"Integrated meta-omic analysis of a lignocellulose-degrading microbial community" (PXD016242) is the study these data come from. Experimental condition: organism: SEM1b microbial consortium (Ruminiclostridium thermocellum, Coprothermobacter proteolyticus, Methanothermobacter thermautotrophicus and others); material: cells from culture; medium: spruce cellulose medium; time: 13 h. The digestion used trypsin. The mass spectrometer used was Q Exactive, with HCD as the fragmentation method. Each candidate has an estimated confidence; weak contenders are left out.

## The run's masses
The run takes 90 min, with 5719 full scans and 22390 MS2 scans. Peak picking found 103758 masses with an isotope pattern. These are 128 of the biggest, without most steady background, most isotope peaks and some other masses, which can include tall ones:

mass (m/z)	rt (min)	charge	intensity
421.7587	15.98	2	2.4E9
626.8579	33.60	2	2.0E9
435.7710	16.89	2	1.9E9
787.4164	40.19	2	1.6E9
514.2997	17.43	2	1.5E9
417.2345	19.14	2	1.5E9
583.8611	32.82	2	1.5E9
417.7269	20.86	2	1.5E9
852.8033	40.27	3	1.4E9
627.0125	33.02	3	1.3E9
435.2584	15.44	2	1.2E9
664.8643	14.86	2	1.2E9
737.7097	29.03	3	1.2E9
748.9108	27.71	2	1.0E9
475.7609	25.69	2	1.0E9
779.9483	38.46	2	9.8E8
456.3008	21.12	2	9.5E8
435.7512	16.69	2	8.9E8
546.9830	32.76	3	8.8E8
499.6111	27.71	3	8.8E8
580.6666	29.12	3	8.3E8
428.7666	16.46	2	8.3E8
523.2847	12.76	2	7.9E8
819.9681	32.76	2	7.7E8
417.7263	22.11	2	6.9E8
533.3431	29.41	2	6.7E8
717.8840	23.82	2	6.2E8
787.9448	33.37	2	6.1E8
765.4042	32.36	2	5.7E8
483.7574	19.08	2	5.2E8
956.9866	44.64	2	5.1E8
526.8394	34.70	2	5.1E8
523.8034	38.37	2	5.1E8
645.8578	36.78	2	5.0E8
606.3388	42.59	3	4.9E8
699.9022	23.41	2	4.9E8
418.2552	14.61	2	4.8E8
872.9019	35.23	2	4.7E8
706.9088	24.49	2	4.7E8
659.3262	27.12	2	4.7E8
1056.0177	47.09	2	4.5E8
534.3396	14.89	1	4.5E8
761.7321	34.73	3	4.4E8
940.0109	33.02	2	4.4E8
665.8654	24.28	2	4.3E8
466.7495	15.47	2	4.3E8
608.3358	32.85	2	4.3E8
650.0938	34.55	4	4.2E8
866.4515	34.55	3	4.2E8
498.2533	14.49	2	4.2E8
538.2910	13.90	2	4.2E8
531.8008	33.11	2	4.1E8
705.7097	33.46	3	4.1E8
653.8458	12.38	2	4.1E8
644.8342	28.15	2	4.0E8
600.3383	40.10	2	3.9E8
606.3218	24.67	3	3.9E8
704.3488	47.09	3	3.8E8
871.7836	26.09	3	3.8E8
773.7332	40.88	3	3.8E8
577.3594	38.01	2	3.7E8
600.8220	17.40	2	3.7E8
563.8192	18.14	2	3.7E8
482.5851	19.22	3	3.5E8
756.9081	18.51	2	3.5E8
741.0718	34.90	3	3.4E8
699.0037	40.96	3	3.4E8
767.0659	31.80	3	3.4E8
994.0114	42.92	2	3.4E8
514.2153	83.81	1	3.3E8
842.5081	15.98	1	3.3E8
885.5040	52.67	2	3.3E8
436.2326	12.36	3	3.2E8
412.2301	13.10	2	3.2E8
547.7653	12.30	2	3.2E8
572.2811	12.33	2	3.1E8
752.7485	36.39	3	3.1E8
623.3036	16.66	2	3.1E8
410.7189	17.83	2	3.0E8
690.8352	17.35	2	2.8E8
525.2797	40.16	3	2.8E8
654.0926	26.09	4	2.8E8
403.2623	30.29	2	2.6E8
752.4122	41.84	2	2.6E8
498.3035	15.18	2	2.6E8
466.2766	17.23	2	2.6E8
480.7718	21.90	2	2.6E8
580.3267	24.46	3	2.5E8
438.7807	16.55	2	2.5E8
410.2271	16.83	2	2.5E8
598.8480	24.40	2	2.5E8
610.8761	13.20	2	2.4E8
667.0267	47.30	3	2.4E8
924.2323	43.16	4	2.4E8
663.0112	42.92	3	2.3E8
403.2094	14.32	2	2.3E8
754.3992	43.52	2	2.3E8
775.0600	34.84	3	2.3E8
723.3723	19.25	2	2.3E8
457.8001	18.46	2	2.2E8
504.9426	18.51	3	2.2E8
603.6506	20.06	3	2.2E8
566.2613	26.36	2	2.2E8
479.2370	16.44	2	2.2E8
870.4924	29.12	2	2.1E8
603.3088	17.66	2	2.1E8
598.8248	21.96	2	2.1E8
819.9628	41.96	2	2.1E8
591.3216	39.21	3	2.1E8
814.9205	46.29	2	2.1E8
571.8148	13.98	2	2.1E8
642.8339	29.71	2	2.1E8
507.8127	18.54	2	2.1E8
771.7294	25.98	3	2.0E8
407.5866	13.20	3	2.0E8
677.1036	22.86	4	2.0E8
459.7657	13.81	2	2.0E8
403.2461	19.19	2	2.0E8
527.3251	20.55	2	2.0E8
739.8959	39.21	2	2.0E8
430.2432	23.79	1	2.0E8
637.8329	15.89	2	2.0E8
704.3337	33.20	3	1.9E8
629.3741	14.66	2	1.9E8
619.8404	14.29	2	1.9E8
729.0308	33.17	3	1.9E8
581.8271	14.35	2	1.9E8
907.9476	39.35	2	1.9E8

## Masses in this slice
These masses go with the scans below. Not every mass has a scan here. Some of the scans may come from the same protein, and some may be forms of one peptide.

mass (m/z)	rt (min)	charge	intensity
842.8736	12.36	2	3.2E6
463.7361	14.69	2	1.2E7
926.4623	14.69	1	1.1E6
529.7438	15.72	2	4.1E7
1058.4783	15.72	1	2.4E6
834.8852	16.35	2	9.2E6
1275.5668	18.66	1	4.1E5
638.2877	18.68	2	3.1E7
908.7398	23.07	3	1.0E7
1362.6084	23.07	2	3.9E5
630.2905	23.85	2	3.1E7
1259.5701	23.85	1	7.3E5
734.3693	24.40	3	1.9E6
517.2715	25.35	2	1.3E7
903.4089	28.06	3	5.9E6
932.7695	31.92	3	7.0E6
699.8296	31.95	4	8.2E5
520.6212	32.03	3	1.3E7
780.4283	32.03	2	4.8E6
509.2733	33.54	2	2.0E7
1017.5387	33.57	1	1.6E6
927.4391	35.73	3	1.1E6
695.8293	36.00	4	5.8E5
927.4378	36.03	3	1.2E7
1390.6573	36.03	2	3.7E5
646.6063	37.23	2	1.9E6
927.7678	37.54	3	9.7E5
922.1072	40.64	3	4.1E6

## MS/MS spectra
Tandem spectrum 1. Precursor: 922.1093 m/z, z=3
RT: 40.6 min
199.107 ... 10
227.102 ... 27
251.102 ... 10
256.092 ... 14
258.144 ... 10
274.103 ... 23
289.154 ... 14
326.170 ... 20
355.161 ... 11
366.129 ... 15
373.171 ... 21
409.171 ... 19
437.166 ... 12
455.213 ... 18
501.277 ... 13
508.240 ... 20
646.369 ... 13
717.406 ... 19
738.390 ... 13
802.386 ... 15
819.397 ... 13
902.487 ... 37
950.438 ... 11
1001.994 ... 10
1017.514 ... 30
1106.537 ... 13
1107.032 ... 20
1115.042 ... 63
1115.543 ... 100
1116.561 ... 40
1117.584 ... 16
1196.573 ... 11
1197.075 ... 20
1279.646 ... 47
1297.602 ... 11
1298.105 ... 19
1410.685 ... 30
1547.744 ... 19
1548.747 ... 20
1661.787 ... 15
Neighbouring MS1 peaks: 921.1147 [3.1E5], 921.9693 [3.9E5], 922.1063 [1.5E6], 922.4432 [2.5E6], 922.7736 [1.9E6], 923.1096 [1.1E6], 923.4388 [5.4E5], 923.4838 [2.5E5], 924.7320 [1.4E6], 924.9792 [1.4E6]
Ions assigned: y5+ (646.369); y6+ (717.406); y8+ (902.487); y9+ (1017.514); y11+ (1279.646); y12+ (1410.685); y13+ (1547.744); y14+ (1661.787); y17++ (1001.994); y19++ (1115.042); y20++ (1196.573); y22++ (1297.602); b3+ (258.144); b4+ (373.171); y19-NH3++ (1106.537); b4-H2O+ (355.161); int. PE-CO (199.107); int. PE (227.102); int. ASD-H2O (256.092); int. ASD (274.103); int. PEV (326.170); int. SDY (366.129); int. ASDY (437.166); int. PEVE (455.213); y19-NH3++ isotope (1107.032); y19++ isotope (1115.543); y20++ isotope (1197.075); y22++ isotope (1298.105); y13+ isotope (1548.747)
Candidate peptides:
1. VASDYPEVELNHMYVDNAAMQLVR: very strong, 99%
Source protein: 3-isopropylmalate dehydrogenase (leuB, A3DHI2, Acetivibrio thermocellus)

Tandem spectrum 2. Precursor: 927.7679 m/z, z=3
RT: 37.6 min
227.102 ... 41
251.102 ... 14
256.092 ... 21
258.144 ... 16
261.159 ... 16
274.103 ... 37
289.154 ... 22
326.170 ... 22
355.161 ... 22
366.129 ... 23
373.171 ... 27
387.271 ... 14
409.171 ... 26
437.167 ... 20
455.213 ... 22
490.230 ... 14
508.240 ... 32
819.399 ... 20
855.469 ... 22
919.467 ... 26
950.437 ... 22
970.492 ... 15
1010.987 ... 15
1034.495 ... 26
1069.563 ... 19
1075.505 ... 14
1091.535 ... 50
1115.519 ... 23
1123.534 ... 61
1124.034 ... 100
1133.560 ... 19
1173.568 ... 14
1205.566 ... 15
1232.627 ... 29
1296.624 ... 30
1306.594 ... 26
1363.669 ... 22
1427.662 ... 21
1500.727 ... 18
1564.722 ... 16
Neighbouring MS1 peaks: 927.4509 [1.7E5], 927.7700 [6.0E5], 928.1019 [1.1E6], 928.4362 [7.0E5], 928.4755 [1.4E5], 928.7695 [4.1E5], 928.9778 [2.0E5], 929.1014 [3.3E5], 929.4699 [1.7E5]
Relative to scan 1, this peptide measures about 16.98 Da heavier. The peaks in common include scan 1's b3+ and b4+. Moved by the same mass: that scan's y8+ to 919.467, y9+ to 1034.495, y11+ to 1296.624, y12+ to 1427.662, y13+ to 1564.722.
Ions assigned: y3+ (387.271); y8+ (919.467); y9+ (1034.495); y10+ (1133.560); y11+ (1296.624); y12+ (1427.662); y13+ (1564.722); y19++ (1123.534); b3+ (258.144); b4+ (373.171); y8-CH4SO+ (855.469); y9-CH4SO+ (970.492); y10-CH4SO+ (1069.563); y11-CH4SO+ (1232.627); y12-CH4SO+ (1363.669); y13-CH4SO+ (1500.727); y19-CH4SO++ (1091.535); b4-H2O+ (355.161); int. ASD-H2O (256.092); int. ASD (274.103); int. PEV (326.170); int. SDY (366.129); int. ASDY (437.167); int. PEVE (455.213); y19++ isotope (1124.034)
Candidate peptides:
1. VASDYPEVELNHMYVDNAAM[Oxidation]Q[Deamidated]LVR: weak, 60%
2. VASDYPEVELNHMYVDN[Deamidated]AAM[Oxidation]QLVR: very weak, 25%
Localization is not certain.
Source protein: 3-isopropylmalate dehydrogenase (leuB, A3DHI2, Acetivibrio thermocellus)

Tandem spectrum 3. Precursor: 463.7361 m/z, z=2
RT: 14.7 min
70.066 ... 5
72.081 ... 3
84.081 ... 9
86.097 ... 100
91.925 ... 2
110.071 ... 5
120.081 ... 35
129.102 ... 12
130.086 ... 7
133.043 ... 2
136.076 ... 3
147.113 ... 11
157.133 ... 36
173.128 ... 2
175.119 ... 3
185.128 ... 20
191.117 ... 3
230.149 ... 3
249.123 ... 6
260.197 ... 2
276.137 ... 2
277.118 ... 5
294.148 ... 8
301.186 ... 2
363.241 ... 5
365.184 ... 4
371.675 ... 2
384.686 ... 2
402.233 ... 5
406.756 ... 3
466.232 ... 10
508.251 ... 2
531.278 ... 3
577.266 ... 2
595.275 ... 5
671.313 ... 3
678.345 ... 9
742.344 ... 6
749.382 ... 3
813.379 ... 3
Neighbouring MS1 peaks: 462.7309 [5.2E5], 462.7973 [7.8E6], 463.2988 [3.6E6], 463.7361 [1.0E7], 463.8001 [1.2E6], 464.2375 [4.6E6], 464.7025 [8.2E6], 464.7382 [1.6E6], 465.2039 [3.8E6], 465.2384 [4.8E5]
Ions assigned: y1+ (147.113); y2+ (294.148); y3+ (365.184); y4+ (466.232); y5+ (595.275); y6+ (742.344); y6++ (371.675); y7+ (813.379); b2+ (185.128); y1-H2O+ (129.102); y1-NH3+ (130.086); y2-CH4SO+ (230.149); y2-H2O+ (276.137); y2-NH3+ (277.118); y3-CH4SO+ (301.186); y4-CH4SO+ (402.233); y5-CH4SO+ (531.278); y5-H2O+ (577.266); y6-CH4SO+ (678.345); y7-CH4SO+ (749.382); a2+ (157.133); Imm-K-NH3 (84.081); Imm-L/I (86.097); Imm-F (120.081)
Candidate peptides:
1. LAFETAM[Oxidation]K: very strong, 99%
Source protein: 3-isopropylmalate dehydrogenase (leuB, A3DHI2, Acetivibrio thermocellus)

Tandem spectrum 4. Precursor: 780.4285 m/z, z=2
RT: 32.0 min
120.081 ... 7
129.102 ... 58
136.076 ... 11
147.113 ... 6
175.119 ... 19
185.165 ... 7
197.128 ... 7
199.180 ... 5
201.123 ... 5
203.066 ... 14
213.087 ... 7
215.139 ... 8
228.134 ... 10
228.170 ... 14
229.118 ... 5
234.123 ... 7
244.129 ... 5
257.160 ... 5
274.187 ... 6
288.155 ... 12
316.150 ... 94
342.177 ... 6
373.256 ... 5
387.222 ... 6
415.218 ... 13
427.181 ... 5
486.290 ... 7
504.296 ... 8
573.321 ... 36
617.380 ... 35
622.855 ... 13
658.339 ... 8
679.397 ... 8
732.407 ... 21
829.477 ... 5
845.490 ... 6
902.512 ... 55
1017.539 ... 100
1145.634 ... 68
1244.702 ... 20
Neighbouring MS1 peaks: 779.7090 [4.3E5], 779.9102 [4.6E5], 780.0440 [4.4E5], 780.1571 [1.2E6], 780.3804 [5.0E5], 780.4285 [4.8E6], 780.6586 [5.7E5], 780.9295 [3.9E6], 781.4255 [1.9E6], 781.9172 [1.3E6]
Ions assigned: y1+ (175.119); y2+ (274.187); y3+ (373.256); y4+ (504.296); y5+ (617.380); y6+ (732.407); y7+ (845.490); y8+ (902.512); y9+ (1017.539); y10+ (1145.634); y10++ (573.321); y11+ (1244.702); y11++ (622.855); y12++ (679.397); b2+ (203.066); b3+ (316.150); b4+ (415.218); b6+ (658.339); y2-NH3+ (257.160); a3+ (288.155); a4+ (387.222); int. DI-CO (201.123); int. VK (228.170); int. DI (229.118); int. KD (244.129)
Candidate peptides:
1. SDIVKDGIDIMVVR: very strong, 99%
Source protein: 3-isopropylmalate dehydrogenase (leuB, A3DHI2, Acetivibrio thermocellus)

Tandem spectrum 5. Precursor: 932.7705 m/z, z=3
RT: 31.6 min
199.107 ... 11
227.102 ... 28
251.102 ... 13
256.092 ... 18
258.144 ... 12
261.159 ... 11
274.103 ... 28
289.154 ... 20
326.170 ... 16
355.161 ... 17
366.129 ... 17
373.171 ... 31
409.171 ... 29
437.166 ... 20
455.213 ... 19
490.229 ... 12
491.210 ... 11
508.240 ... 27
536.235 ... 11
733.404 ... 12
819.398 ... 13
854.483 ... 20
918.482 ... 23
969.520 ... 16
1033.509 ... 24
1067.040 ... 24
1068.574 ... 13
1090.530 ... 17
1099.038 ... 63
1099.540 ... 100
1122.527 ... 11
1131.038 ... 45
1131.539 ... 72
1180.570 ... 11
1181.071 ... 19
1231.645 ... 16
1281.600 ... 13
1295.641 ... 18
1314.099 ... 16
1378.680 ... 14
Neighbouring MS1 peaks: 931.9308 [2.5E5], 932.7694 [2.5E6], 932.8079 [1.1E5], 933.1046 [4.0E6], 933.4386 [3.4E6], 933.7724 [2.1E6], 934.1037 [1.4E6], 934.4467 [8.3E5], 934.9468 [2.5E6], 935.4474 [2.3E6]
Against scan 1, the neutral mass is about 31.98 Da heavier. Recurring here: that scan's b3+ and b4+. Shifted by that mass, divided by the ion's charge: scan 1's y19++ to 1131.038.
Ions assigned: y6+ (733.404); y8+ (918.482); y9+ (1033.509); y11+ (1295.641); y19++ (1131.038); b3+ (258.144); b4+ (373.171); b5+ (536.235); y8-CH4SO+ (854.483); y10-CH4SO+ (1068.574); y11-CH4SO+ (1231.645); y12-CH4SO+ (1378.680); y19-CH4SO++ (1099.038); y19-NH3++ (1122.527); b4-H2O+ (355.161); a5+ (508.240); int. ASD-H2O (256.092); int. ASD (274.103); int. PEV (326.170); int. SDY (366.129); int. ASDY (437.166); int. PEVE (455.213); y19-CH4SO++ isotope (1099.540); y19++ isotope (1131.539)
Candidate peptides:
1. VASDYPEVELNHM[Oxidation]YVDNAAM[Oxidation]QLVR: strong, 90%
Source protein: 3-isopropylmalate dehydrogenase (leuB, A3DHI2, Acetivibrio thermocellus)

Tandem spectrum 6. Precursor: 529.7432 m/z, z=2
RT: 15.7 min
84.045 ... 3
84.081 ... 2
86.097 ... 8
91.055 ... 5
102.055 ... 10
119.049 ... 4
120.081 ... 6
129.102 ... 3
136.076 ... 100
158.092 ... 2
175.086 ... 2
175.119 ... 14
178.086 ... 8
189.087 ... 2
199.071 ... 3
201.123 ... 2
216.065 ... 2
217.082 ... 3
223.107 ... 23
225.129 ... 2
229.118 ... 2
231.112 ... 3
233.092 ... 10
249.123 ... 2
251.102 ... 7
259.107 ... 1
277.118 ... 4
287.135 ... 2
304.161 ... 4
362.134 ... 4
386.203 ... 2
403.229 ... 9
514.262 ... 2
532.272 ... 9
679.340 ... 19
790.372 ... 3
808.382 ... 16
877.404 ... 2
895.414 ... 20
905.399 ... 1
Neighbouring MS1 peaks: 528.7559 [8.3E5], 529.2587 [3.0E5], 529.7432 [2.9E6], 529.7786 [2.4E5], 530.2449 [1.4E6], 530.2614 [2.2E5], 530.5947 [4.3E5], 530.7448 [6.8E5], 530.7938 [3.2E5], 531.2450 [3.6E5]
Ions assigned: y1+ (175.119); y2+ (304.161); y3+ (403.229); y4+ (532.272); y5+ (679.340); y6+ (808.382); y7+ (895.414); b2+ (251.102); y1-NH3+ (158.092); y2-NH3+ (287.135); y3-NH3+ (386.203); y4-H2O+ (514.262); y6-H2O+ (790.372); y7-H2O+ (877.404); b2-H2O+ (233.092); b3-H2O+ (362.134); a2+ (223.107); int. SE-CO (189.087); int. SE-H2O (199.071); int. EV-CO (201.123); int. SE (217.082); int. EV (229.118); int. EF-CO (249.123); int. EF-H2O (259.107); int. EF (277.118); Imm-E-H2O (84.045); Imm-E (102.055); Imm-F (120.081); Imm-Y (136.076)
Candidate peptides:
1. YSEFEVER: very strong, 99%
Source protein: 3-isopropylmalate dehydrogenase (leuB, A3DHI2, Acetivibrio thermocellus)

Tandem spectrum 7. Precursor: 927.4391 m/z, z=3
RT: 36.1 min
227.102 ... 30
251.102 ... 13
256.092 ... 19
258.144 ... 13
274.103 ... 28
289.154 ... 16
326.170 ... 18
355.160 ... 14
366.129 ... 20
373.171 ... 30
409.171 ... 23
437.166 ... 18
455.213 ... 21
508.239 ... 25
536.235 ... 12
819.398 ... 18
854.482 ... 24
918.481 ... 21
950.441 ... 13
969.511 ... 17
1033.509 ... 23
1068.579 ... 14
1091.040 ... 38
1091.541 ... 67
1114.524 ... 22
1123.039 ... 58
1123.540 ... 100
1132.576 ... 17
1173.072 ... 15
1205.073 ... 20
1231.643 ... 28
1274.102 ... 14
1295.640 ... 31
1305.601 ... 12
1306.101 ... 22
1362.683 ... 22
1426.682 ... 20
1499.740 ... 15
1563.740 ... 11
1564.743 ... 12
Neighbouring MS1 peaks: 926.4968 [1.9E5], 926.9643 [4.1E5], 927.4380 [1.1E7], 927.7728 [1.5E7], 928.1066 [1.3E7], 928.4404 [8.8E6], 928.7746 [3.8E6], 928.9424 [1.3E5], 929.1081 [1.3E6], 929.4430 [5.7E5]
Compared with scan 5, the neutral mass is about 15.99 Da lighter. Shared peaks include that scan's b3+, b4+, b5+, y8+, y9+ and y11+. Moved by the same mass, divided by the ion's charge: scan 5's y19++ to 1123.039.
Ions assigned: y8+ (918.481); y9+ (1033.509); y10+ (1132.576); y11+ (1295.640); y12+ (1426.682); y13+ (1563.740); y19++ (1123.039); y22++ (1305.601); b3+ (258.144); b4+ (373.171); b5+ (536.235); y8-CH4SO+ (854.482); y9-CH4SO+ (969.511); y10-CH4SO+ (1068.579); y11-CH4SO+ (1231.643); y12-CH4SO+ (1362.683); y13-CH4SO+ (1499.740); y19-CH4SO++ (1091.040); y19-NH3++ (1114.524); b4-H2O+ (355.160); a5+ (508.239); int. ASD-H2O (256.092); int. ASD (274.103); int. PEV (326.170); int. SDY (366.129); int. ASDY (437.166); int. PEVE (455.213); y19-CH4SO++ isotope (1091.541); y19++ isotope (1123.540); y22++ isotope (1306.101); y13+ isotope (1564.743)
Candidate peptides:
1. VASDYPEVELNHMYVDNAAM[Oxidation]QLVR: strong, 90%
Source protein: 3-isopropylmalate dehydrogenase (leuB, A3DHI2, Acetivibrio thermocellus)

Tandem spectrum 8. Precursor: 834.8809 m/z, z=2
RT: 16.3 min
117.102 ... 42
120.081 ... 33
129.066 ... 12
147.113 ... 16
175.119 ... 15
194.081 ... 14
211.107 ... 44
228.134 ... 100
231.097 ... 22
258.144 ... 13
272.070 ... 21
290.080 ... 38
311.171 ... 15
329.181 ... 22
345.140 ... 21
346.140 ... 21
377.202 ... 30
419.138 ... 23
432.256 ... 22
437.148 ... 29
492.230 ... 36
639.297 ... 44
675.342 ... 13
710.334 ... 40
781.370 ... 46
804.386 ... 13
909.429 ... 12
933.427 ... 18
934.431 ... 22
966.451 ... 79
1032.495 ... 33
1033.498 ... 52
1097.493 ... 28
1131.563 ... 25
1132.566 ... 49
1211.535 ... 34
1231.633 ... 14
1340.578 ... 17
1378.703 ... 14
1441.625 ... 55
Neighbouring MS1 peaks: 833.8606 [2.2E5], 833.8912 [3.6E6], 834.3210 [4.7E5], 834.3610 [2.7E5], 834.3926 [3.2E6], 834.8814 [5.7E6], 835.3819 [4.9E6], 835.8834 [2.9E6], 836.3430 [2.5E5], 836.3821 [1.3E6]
Ions assigned: y1+ (147.113); y3+ (377.202); y4+ (492.230); y5+ (639.297); y6+ (710.334); y7+ (781.370); y8+ (909.429); y9+ (966.451); y10+ (1097.493); y11+ (1211.535); y12+ (1340.578); y13+ (1441.625); b2+ (228.134); b3+ (329.181); y2-H2O+ (258.144); b2-NH3+ (211.107); b3-H2O+ (311.171); int. TE (231.097); int. TEN (345.140); Imm-F (120.081)
Candidate peptides:
1. VQTENMGQAAFDTEK: very strong, 99%
Source protein: 3-isopropylmalate dehydrogenase (leuB, A3DHI2, Acetivibrio thermocellus)

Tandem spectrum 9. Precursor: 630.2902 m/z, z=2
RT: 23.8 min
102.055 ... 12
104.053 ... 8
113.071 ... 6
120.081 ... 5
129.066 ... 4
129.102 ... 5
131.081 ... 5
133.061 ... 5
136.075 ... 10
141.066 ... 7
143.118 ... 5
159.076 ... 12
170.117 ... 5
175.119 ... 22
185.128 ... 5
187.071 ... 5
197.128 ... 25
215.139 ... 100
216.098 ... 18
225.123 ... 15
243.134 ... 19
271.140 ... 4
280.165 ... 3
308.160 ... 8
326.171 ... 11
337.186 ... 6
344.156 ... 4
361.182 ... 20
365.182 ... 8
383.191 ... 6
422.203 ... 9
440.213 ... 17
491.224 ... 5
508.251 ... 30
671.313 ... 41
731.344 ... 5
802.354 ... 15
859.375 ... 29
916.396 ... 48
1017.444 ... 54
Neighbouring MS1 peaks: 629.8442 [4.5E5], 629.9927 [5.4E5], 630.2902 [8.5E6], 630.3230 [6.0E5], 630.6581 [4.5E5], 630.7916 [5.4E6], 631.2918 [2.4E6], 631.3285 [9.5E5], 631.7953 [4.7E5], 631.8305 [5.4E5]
Ions assigned: y1+ (175.119); y3+ (361.182); y4+ (508.251); y5+ (671.313); y6+ (802.354); y7+ (859.375); y8+ (916.396); y9+ (1017.444); b2+ (243.134); y3-NH3+ (344.156); y4-NH3+ (491.224); b2-H2O+ (225.123); b3-H2O+ (326.171); b4-H2O+ (383.191); b5-H2O+ (440.213); a1+ (102.055); a2+ (215.139); int. TG-CO (131.081); int. TG-H2O (141.066); int. TG (159.076); int. GE (187.071); int. TGG (216.098); Imm-M (104.053); Imm-F (120.081); Imm-Y (136.075)
Candidate peptides:
1. ELTGGMYFGER: very strong, 99%
Source protein: 3-isopropylmalate dehydrogenase (leuB, A3DHI2, Acetivibrio thermocellus)

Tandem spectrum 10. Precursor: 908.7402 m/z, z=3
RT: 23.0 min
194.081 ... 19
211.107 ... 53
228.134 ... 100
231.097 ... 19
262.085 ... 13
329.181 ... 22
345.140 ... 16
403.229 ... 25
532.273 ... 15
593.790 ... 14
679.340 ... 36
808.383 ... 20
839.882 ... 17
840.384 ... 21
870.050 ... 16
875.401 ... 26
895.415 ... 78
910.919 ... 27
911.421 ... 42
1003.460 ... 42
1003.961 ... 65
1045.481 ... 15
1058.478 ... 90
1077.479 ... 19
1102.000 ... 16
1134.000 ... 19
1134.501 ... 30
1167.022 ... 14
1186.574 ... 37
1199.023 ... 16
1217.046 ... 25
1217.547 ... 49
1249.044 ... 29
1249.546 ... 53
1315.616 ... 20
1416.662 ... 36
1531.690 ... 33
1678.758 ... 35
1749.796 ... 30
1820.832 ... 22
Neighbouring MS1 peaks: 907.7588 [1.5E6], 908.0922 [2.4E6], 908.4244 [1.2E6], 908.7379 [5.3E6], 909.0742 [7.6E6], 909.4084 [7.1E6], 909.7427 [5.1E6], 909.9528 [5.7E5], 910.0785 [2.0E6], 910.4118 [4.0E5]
Relative to scan 6, the neutral mass is about 1665.73 Da heavier. Recurring here: scan 6's y3+, y4+, y5+, y6+ and y7+.
Ions assigned: y3+ (403.229); y4+ (532.273); y5+ (679.340); y6+ (808.383); y7+ (895.415); y8+ (1058.478); y9+ (1186.574); y9++ (593.790); y10+ (1315.616); y11+ (1416.662); y12+ (1531.690); y13+ (1678.758); y13++ (839.882); y14+ (1749.796); y14++ (875.401); y15+ (1820.832); y15++ (910.919); y17++ (1003.460); y19++ (1134.000); y21++ (1249.044); b2+ (228.134); b3+ (329.181); y19-CH4SO++ (1102.000); y21-CH4SO++ (1217.046); b2-NH3+ (211.107); b8-CH4SO+ (840.384); b9-CH4SO+ (911.421); int. TE (231.097); int. NM[Oxidation] (262.085); int. TEN (345.140); y17++ isotope (1003.961); y19++ isotope (1134.501); y21-CH4SO++ isotope (1217.547); y21++ isotope (1249.546)
Candidate peptides:
1. VQTENM[Oxidation]GQAAFDTEKYSEFEVER: very strong, 99%
Source protein: 3-isopropylmalate dehydrogenase (leuB, A3DHI2, Acetivibrio thermocellus)

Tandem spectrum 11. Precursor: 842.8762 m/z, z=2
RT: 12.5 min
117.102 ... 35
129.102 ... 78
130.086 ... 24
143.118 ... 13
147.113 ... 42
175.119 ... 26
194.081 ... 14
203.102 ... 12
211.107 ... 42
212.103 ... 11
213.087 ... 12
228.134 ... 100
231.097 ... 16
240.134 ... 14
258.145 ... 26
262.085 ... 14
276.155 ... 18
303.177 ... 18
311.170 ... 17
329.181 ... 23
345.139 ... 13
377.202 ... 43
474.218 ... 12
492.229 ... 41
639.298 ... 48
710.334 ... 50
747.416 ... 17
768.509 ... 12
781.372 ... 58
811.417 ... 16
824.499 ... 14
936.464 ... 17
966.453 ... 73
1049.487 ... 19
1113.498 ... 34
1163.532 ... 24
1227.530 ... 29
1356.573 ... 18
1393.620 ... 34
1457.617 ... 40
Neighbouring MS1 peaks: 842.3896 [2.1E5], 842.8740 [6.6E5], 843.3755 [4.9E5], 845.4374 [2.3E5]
Against scan 8, this peptide measures about 15.99 Da heavier. Shared peaks include that scan's b3+, y1+, y3+, y4+, y5+, y6+, y7+ and y9+. Shifted by that mass: that scan's y11+ to 1227.530, y12+ to 1356.573, y13+ to 1457.617.
Ions assigned: y1+ (147.113); y2+ (276.155); y3+ (377.202); y4+ (492.229); y5+ (639.298); y6+ (710.334); y7+ (781.372); y9+ (966.453); y11+ (1227.530); y12+ (1356.573); y13+ (1457.617); b2+ (228.134); b3+ (329.181); y1-H2O+ (129.102); y1-NH3+ (130.086); y2-H2O+ (258.145); y4-H2O+ (474.218); y10-CH4SO+ (1049.487); y11-CH4SO+ (1163.532); y13-CH4SO+ (1393.620); b2-NH3+ (211.107); b3-H2O+ (311.170); int. TE-CO (203.102); int. TE-H2O (213.087); int. TE (231.097); int. NM[Oxidation] (262.085); int. TEN (345.139)
Candidate peptides:
1. VQTENM[Oxidation]GQAAFDTEK: very strong, 99%
Source protein: 3-isopropylmalate dehydrogenase (leuB, A3DHI2, Acetivibrio thermocellus)

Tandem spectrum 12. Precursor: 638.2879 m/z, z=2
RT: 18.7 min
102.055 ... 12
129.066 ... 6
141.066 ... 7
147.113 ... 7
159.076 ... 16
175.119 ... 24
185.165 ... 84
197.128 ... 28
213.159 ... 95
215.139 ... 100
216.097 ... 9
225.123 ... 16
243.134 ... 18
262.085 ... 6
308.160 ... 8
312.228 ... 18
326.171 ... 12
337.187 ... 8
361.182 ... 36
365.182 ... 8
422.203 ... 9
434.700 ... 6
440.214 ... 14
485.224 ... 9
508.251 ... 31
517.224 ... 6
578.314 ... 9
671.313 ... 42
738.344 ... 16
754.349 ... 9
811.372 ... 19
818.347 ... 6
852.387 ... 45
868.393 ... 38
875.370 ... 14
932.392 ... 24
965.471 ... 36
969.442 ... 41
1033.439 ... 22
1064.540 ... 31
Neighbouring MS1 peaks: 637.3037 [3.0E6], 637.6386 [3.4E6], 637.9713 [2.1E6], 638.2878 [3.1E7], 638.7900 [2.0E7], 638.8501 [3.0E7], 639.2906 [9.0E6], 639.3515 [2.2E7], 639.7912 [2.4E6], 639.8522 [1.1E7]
Compared with scan 9, this peptide measures about 16.00 Da heavier. Shared peaks include that scan's b2+, y1+, y3+, y4+ and y5+. Shifted by that mass: that scan's y6+ to 818.347, y7+ to 875.370, y8+ to 932.392, y9+ to 1033.439.
Ions assigned: y1+ (175.119); y3+ (361.182); y4+ (508.251); y5+ (671.313); y6+ (818.347); y7+ (875.370); y8+ (932.392); y9+ (1033.439); y9++ (517.224); b2+ (243.134); y6-CH4SO+ (754.349); y7-CH4SO+ (811.372); y8-CH4SO+ (868.393); y9-CH4SO+ (969.442); y9-CH4SO++ (485.224); b2-H2O+ (225.123); b3-H2O+ (326.171); b5-H2O+ (440.214); a1+ (102.055); a2+ (215.139); int. TGG (216.097); int. GGM[Oxidation] (262.085)
Candidate peptides:
1. ELTGGM[Oxidation]YFGER: very strong, 99%
Source protein: 3-isopropylmalate dehydrogenase (leuB, A3DHI2, Acetivibrio thermocellus)
Probably mixed in: VLVINC[Carbamidomethyl]GSSSLK (2+), giving y1+ (147.113); b2+ (213.159); b3+ (312.228); y6+ (578.314); y7+ (738.344); y8+ (852.387); y9+ (965.471); y10+ (1064.540)

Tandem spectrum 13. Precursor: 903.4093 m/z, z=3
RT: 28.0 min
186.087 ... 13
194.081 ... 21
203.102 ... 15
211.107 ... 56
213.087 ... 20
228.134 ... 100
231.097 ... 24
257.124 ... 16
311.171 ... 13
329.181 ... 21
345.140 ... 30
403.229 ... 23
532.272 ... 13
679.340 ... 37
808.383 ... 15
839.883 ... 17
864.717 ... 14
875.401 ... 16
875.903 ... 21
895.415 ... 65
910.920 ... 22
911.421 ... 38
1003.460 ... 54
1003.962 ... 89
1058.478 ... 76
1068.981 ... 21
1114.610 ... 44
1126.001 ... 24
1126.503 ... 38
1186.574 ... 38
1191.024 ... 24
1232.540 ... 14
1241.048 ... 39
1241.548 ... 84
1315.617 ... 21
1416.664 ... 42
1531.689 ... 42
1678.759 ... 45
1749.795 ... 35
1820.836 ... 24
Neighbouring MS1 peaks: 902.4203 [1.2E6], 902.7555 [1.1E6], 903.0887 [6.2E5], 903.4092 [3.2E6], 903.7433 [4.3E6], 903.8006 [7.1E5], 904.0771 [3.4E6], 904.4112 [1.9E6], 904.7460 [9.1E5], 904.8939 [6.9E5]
Relative to scan 10, this peptide measures about 15.99 Da lighter. The peaks in common include that scan's y12+, y13+, y13++, y14+, y14++, y15+, y15++ and y17++. Moved by the same mass, divided by the ion's charge: that scan's y19++ to 1126.001, y21++ to 1241.048.
Ions assigned: y3+ (403.229); y4+ (532.272); y5+ (679.340); y6+ (808.383); y7+ (895.415); y8+ (1058.478); y9+ (1186.574); y10+ (1315.617); y11+ (1416.664); y12+ (1531.689); y13+ (1678.759); y13++ (839.883); y14+ (1749.795); y14++ (875.401); y15+ (1820.836); y15++ (910.920); y17++ (1003.460); y18++ (1068.981); y19++ (1126.001); y21++ (1241.048); b2+ (228.134); b3+ (329.181); y21-NH3++ (1232.540); b2-NH3+ (211.107); b3-H2O+ (311.171); int. GQ (186.087); int. TE-CO (203.102); int. TE-H2O (213.087); int. TE (231.097); int. GQA (257.124); int. TEN (345.140); y14++ isotope (875.903); y15++ isotope (911.421); y17++ isotope (1003.962); y19++ isotope (1126.503); y21++ isotope (1241.548)
Candidate peptides:
1. VQTENMGQAAFDTEKYSEFEVER: very strong, 99%
Source protein: 3-isopropylmalate dehydrogenase (leuB, A3DHI2, Acetivibrio thermocellus)

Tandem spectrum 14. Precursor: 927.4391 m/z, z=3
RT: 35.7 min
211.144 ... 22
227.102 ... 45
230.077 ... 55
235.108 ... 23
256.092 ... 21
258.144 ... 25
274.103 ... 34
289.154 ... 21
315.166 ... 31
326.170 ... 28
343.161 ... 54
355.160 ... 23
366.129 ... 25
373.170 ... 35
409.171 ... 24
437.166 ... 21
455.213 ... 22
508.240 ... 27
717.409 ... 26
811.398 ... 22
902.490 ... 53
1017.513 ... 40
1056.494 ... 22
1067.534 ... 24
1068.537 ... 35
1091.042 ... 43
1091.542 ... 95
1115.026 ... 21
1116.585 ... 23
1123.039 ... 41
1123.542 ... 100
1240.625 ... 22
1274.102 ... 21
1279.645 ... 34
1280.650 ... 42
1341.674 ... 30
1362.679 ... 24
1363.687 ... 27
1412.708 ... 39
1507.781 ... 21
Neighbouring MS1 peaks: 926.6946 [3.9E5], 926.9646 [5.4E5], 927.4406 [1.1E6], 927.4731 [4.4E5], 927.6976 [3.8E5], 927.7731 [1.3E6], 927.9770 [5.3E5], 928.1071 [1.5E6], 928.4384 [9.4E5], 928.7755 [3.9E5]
The same precursor as scan 7 and at about the same time. A modification may sit on another residue here, which would move the fragments between the two sites. Shared peaks include that scan's b3+, b4+ and y19++.
Ions assigned: y6+ (717.409); y8+ (902.490); y9+ (1017.513); y10+ (1116.585); y11+ (1279.645); y19++ (1123.039); b3+ (258.144); b4+ (373.170); y12-CH4SO+ (1362.679); y19-CH4SO++ (1091.042); b4-H2O+ (355.160); int. ASD-H2O (256.092); int. ASD (274.103); int. PEV (326.170); int. SDY (366.129); int. ASDY (437.166); int. PEVE (455.213); y19-CH4SO++ isotope (1091.542); y19++ isotope (1123.542); y11+ isotope (1280.650); y12-CH4SO+ isotope (1363.687)
Candidate peptides:
1. VASDYPEVELNHM[Oxidation]YVDNAAMQLVR: strong, 90%
Source protein: 3-isopropylmalate dehydrogenase (leuB, A3DHI2, Acetivibrio thermocellus)

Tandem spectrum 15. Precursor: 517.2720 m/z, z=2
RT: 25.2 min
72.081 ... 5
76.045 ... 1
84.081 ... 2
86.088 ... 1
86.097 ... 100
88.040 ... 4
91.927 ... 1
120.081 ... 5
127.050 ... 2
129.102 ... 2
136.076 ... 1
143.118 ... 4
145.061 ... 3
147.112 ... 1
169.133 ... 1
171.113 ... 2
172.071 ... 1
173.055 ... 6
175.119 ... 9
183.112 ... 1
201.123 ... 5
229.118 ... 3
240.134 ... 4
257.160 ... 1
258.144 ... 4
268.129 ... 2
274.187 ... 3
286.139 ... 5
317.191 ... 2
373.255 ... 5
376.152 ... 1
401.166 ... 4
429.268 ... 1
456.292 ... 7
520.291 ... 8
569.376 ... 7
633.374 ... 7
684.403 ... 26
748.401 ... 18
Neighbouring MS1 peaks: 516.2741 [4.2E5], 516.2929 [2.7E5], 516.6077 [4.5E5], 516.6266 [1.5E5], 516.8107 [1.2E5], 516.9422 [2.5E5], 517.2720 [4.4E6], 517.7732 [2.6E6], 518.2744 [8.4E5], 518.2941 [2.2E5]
Against scan 4, this peptide measures about 526.31 Da lighter. Shared peaks include scan 4's y1+, y2+ and y3+.
Ions assigned: y1+ (175.119); y2+ (274.187); y3+ (373.255); y4+ (520.291); y5+ (633.374); y5++ (317.191); y6+ (748.401); b2+ (173.055); b3+ (286.139); b4+ (401.166); y2-NH3+ (257.160); y4-CH4SO+ (456.292); y5-CH4SO+ (569.376); y6-CH4SO+ (684.403); b3-H2O+ (268.129); a1+ (88.040); a2+ (145.061); a3+ (258.144); int. GI-CO (143.118); int. GI (171.113); int. ID-CO (201.123); int. ID (229.118); int. DIM[Oxidation] (376.152); Imm-V (72.081); Imm-L/I (86.097)
Candidate peptides:
1. DGIDIM[Oxidation]VVR: very strong, 99%
Source protein: 3-isopropylmalate dehydrogenase (leuB, A3DHI2, Acetivibrio thermocellus)

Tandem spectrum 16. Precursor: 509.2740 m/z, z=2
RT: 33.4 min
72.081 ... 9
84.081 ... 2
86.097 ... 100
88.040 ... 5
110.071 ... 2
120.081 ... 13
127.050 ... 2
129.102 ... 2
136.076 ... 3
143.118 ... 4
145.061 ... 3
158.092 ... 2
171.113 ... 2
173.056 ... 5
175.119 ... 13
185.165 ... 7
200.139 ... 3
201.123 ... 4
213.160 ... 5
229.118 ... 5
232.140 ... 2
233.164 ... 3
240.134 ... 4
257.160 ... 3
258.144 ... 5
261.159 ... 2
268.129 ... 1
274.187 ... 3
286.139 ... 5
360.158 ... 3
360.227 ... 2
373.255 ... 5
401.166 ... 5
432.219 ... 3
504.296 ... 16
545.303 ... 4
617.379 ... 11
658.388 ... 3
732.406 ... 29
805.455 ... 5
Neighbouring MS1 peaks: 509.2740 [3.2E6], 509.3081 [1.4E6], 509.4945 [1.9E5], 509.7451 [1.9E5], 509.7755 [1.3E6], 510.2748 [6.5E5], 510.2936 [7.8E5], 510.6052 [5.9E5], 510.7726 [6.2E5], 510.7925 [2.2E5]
Against scan 15, the neutral mass is about 16.00 Da lighter. Shared peaks include that scan's b2+, b3+, b4+, y1+, y2+ and y3+. Shifted by that mass: that scan's y4+ to 504.296, y5+ to 617.379, y6+ to 732.406.
Ions assigned: y1+ (175.119); y2+ (274.187); y3+ (373.255); y4+ (504.296); y5+ (617.379); y6+ (732.406); b2+ (173.056); b3+ (286.139); b4+ (401.166); y1-NH3+ (158.092); y2-NH3+ (257.160); b3-H2O+ (268.129); a1+ (88.040); a2+ (145.061); a3+ (258.144); int. GI-CO (143.118); int. GI (171.113); int. ID-CO (201.123); int. ID (229.118); int. DIM (360.158); Imm-V (72.081); Imm-L/I (86.097)
Candidate peptides:
1. DGIDIMVVR: very strong, 99%
Source protein: 3-isopropylmalate dehydrogenase (leuB, A3DHI2, Acetivibrio thermocellus)

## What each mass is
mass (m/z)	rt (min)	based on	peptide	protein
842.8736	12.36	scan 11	VQTENM[Oxidation]GQAAFDTEK	leuB
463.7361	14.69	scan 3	LAFETAM[Oxidation]K	leuB
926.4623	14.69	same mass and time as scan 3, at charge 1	LAFETAM[Oxidation]K	leuB
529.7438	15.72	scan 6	YSEFEVER	leuB
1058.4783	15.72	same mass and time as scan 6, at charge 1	YSEFEVER	leuB
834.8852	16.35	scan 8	VQTENMGQAAFDTEK	leuB
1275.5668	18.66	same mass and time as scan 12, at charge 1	ELTGGM[Oxidation]YFGER	leuB
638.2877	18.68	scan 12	ELTGGM[Oxidation]YFGER	leuB
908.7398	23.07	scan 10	VQTENM[Oxidation]GQAAFDTEKYSEFEVER	leuB
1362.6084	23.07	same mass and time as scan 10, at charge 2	VQTENM[Oxidation]GQAAFDTEKYSEFEVER	leuB
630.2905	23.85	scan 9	ELTGGMYFGER	leuB
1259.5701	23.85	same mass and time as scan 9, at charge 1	ELTGGMYFGER	leuB
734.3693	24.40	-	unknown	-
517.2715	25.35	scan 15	DGIDIM[Oxidation]VVR	leuB
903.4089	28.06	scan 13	VQTENMGQAAFDTEKYSEFEVER	leuB
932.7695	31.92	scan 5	VASDYPEVELNHM[Oxidation]YVDNAAM[Oxidation]QLVR	leuB
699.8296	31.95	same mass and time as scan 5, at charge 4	VASDYPEVELNHM[Oxidation]YVDNAAM[Oxidation]QLVR	leuB
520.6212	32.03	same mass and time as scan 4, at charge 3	SDIVKDGIDIMVVR	leuB
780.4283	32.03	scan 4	SDIVKDGIDIMVVR	leuB
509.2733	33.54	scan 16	DGIDIMVVR	leuB
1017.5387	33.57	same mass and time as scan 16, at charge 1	DGIDIMVVR	leuB
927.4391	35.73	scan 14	VASDYPEVELNHM[Oxidation]YVDNAAMQLVR	leuB
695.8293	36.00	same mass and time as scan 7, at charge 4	VASDYPEVELNHMYVDNAAM[Oxidation]QLVR	leuB
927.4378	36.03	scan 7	VASDYPEVELNHMYVDNAAM[Oxidation]QLVR	leuB
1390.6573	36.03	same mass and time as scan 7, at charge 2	VASDYPEVELNHMYVDNAAM[Oxidation]QLVR	leuB
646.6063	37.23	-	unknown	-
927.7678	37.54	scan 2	VASDYPEVELNHMYVDNAAM[Oxidation]Q[Deamidated]LVR (site uncertain)	leuB
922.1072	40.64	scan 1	VASDYPEVELNHMYVDNAAMQLVR	leuB

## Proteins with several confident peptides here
- Scans 1, 2, 3, 4, 5, 6, 7, 8, 9, 10, 11, 12, 13, 14, 15 and 16: 8 peptides of 3-isopropylmalate dehydrogenase (leuB, A3DHI2, Acetivibrio thermocellus). These scans cover residues 123-147, 150-172, 176-183 and 210-233 of its 362 residues.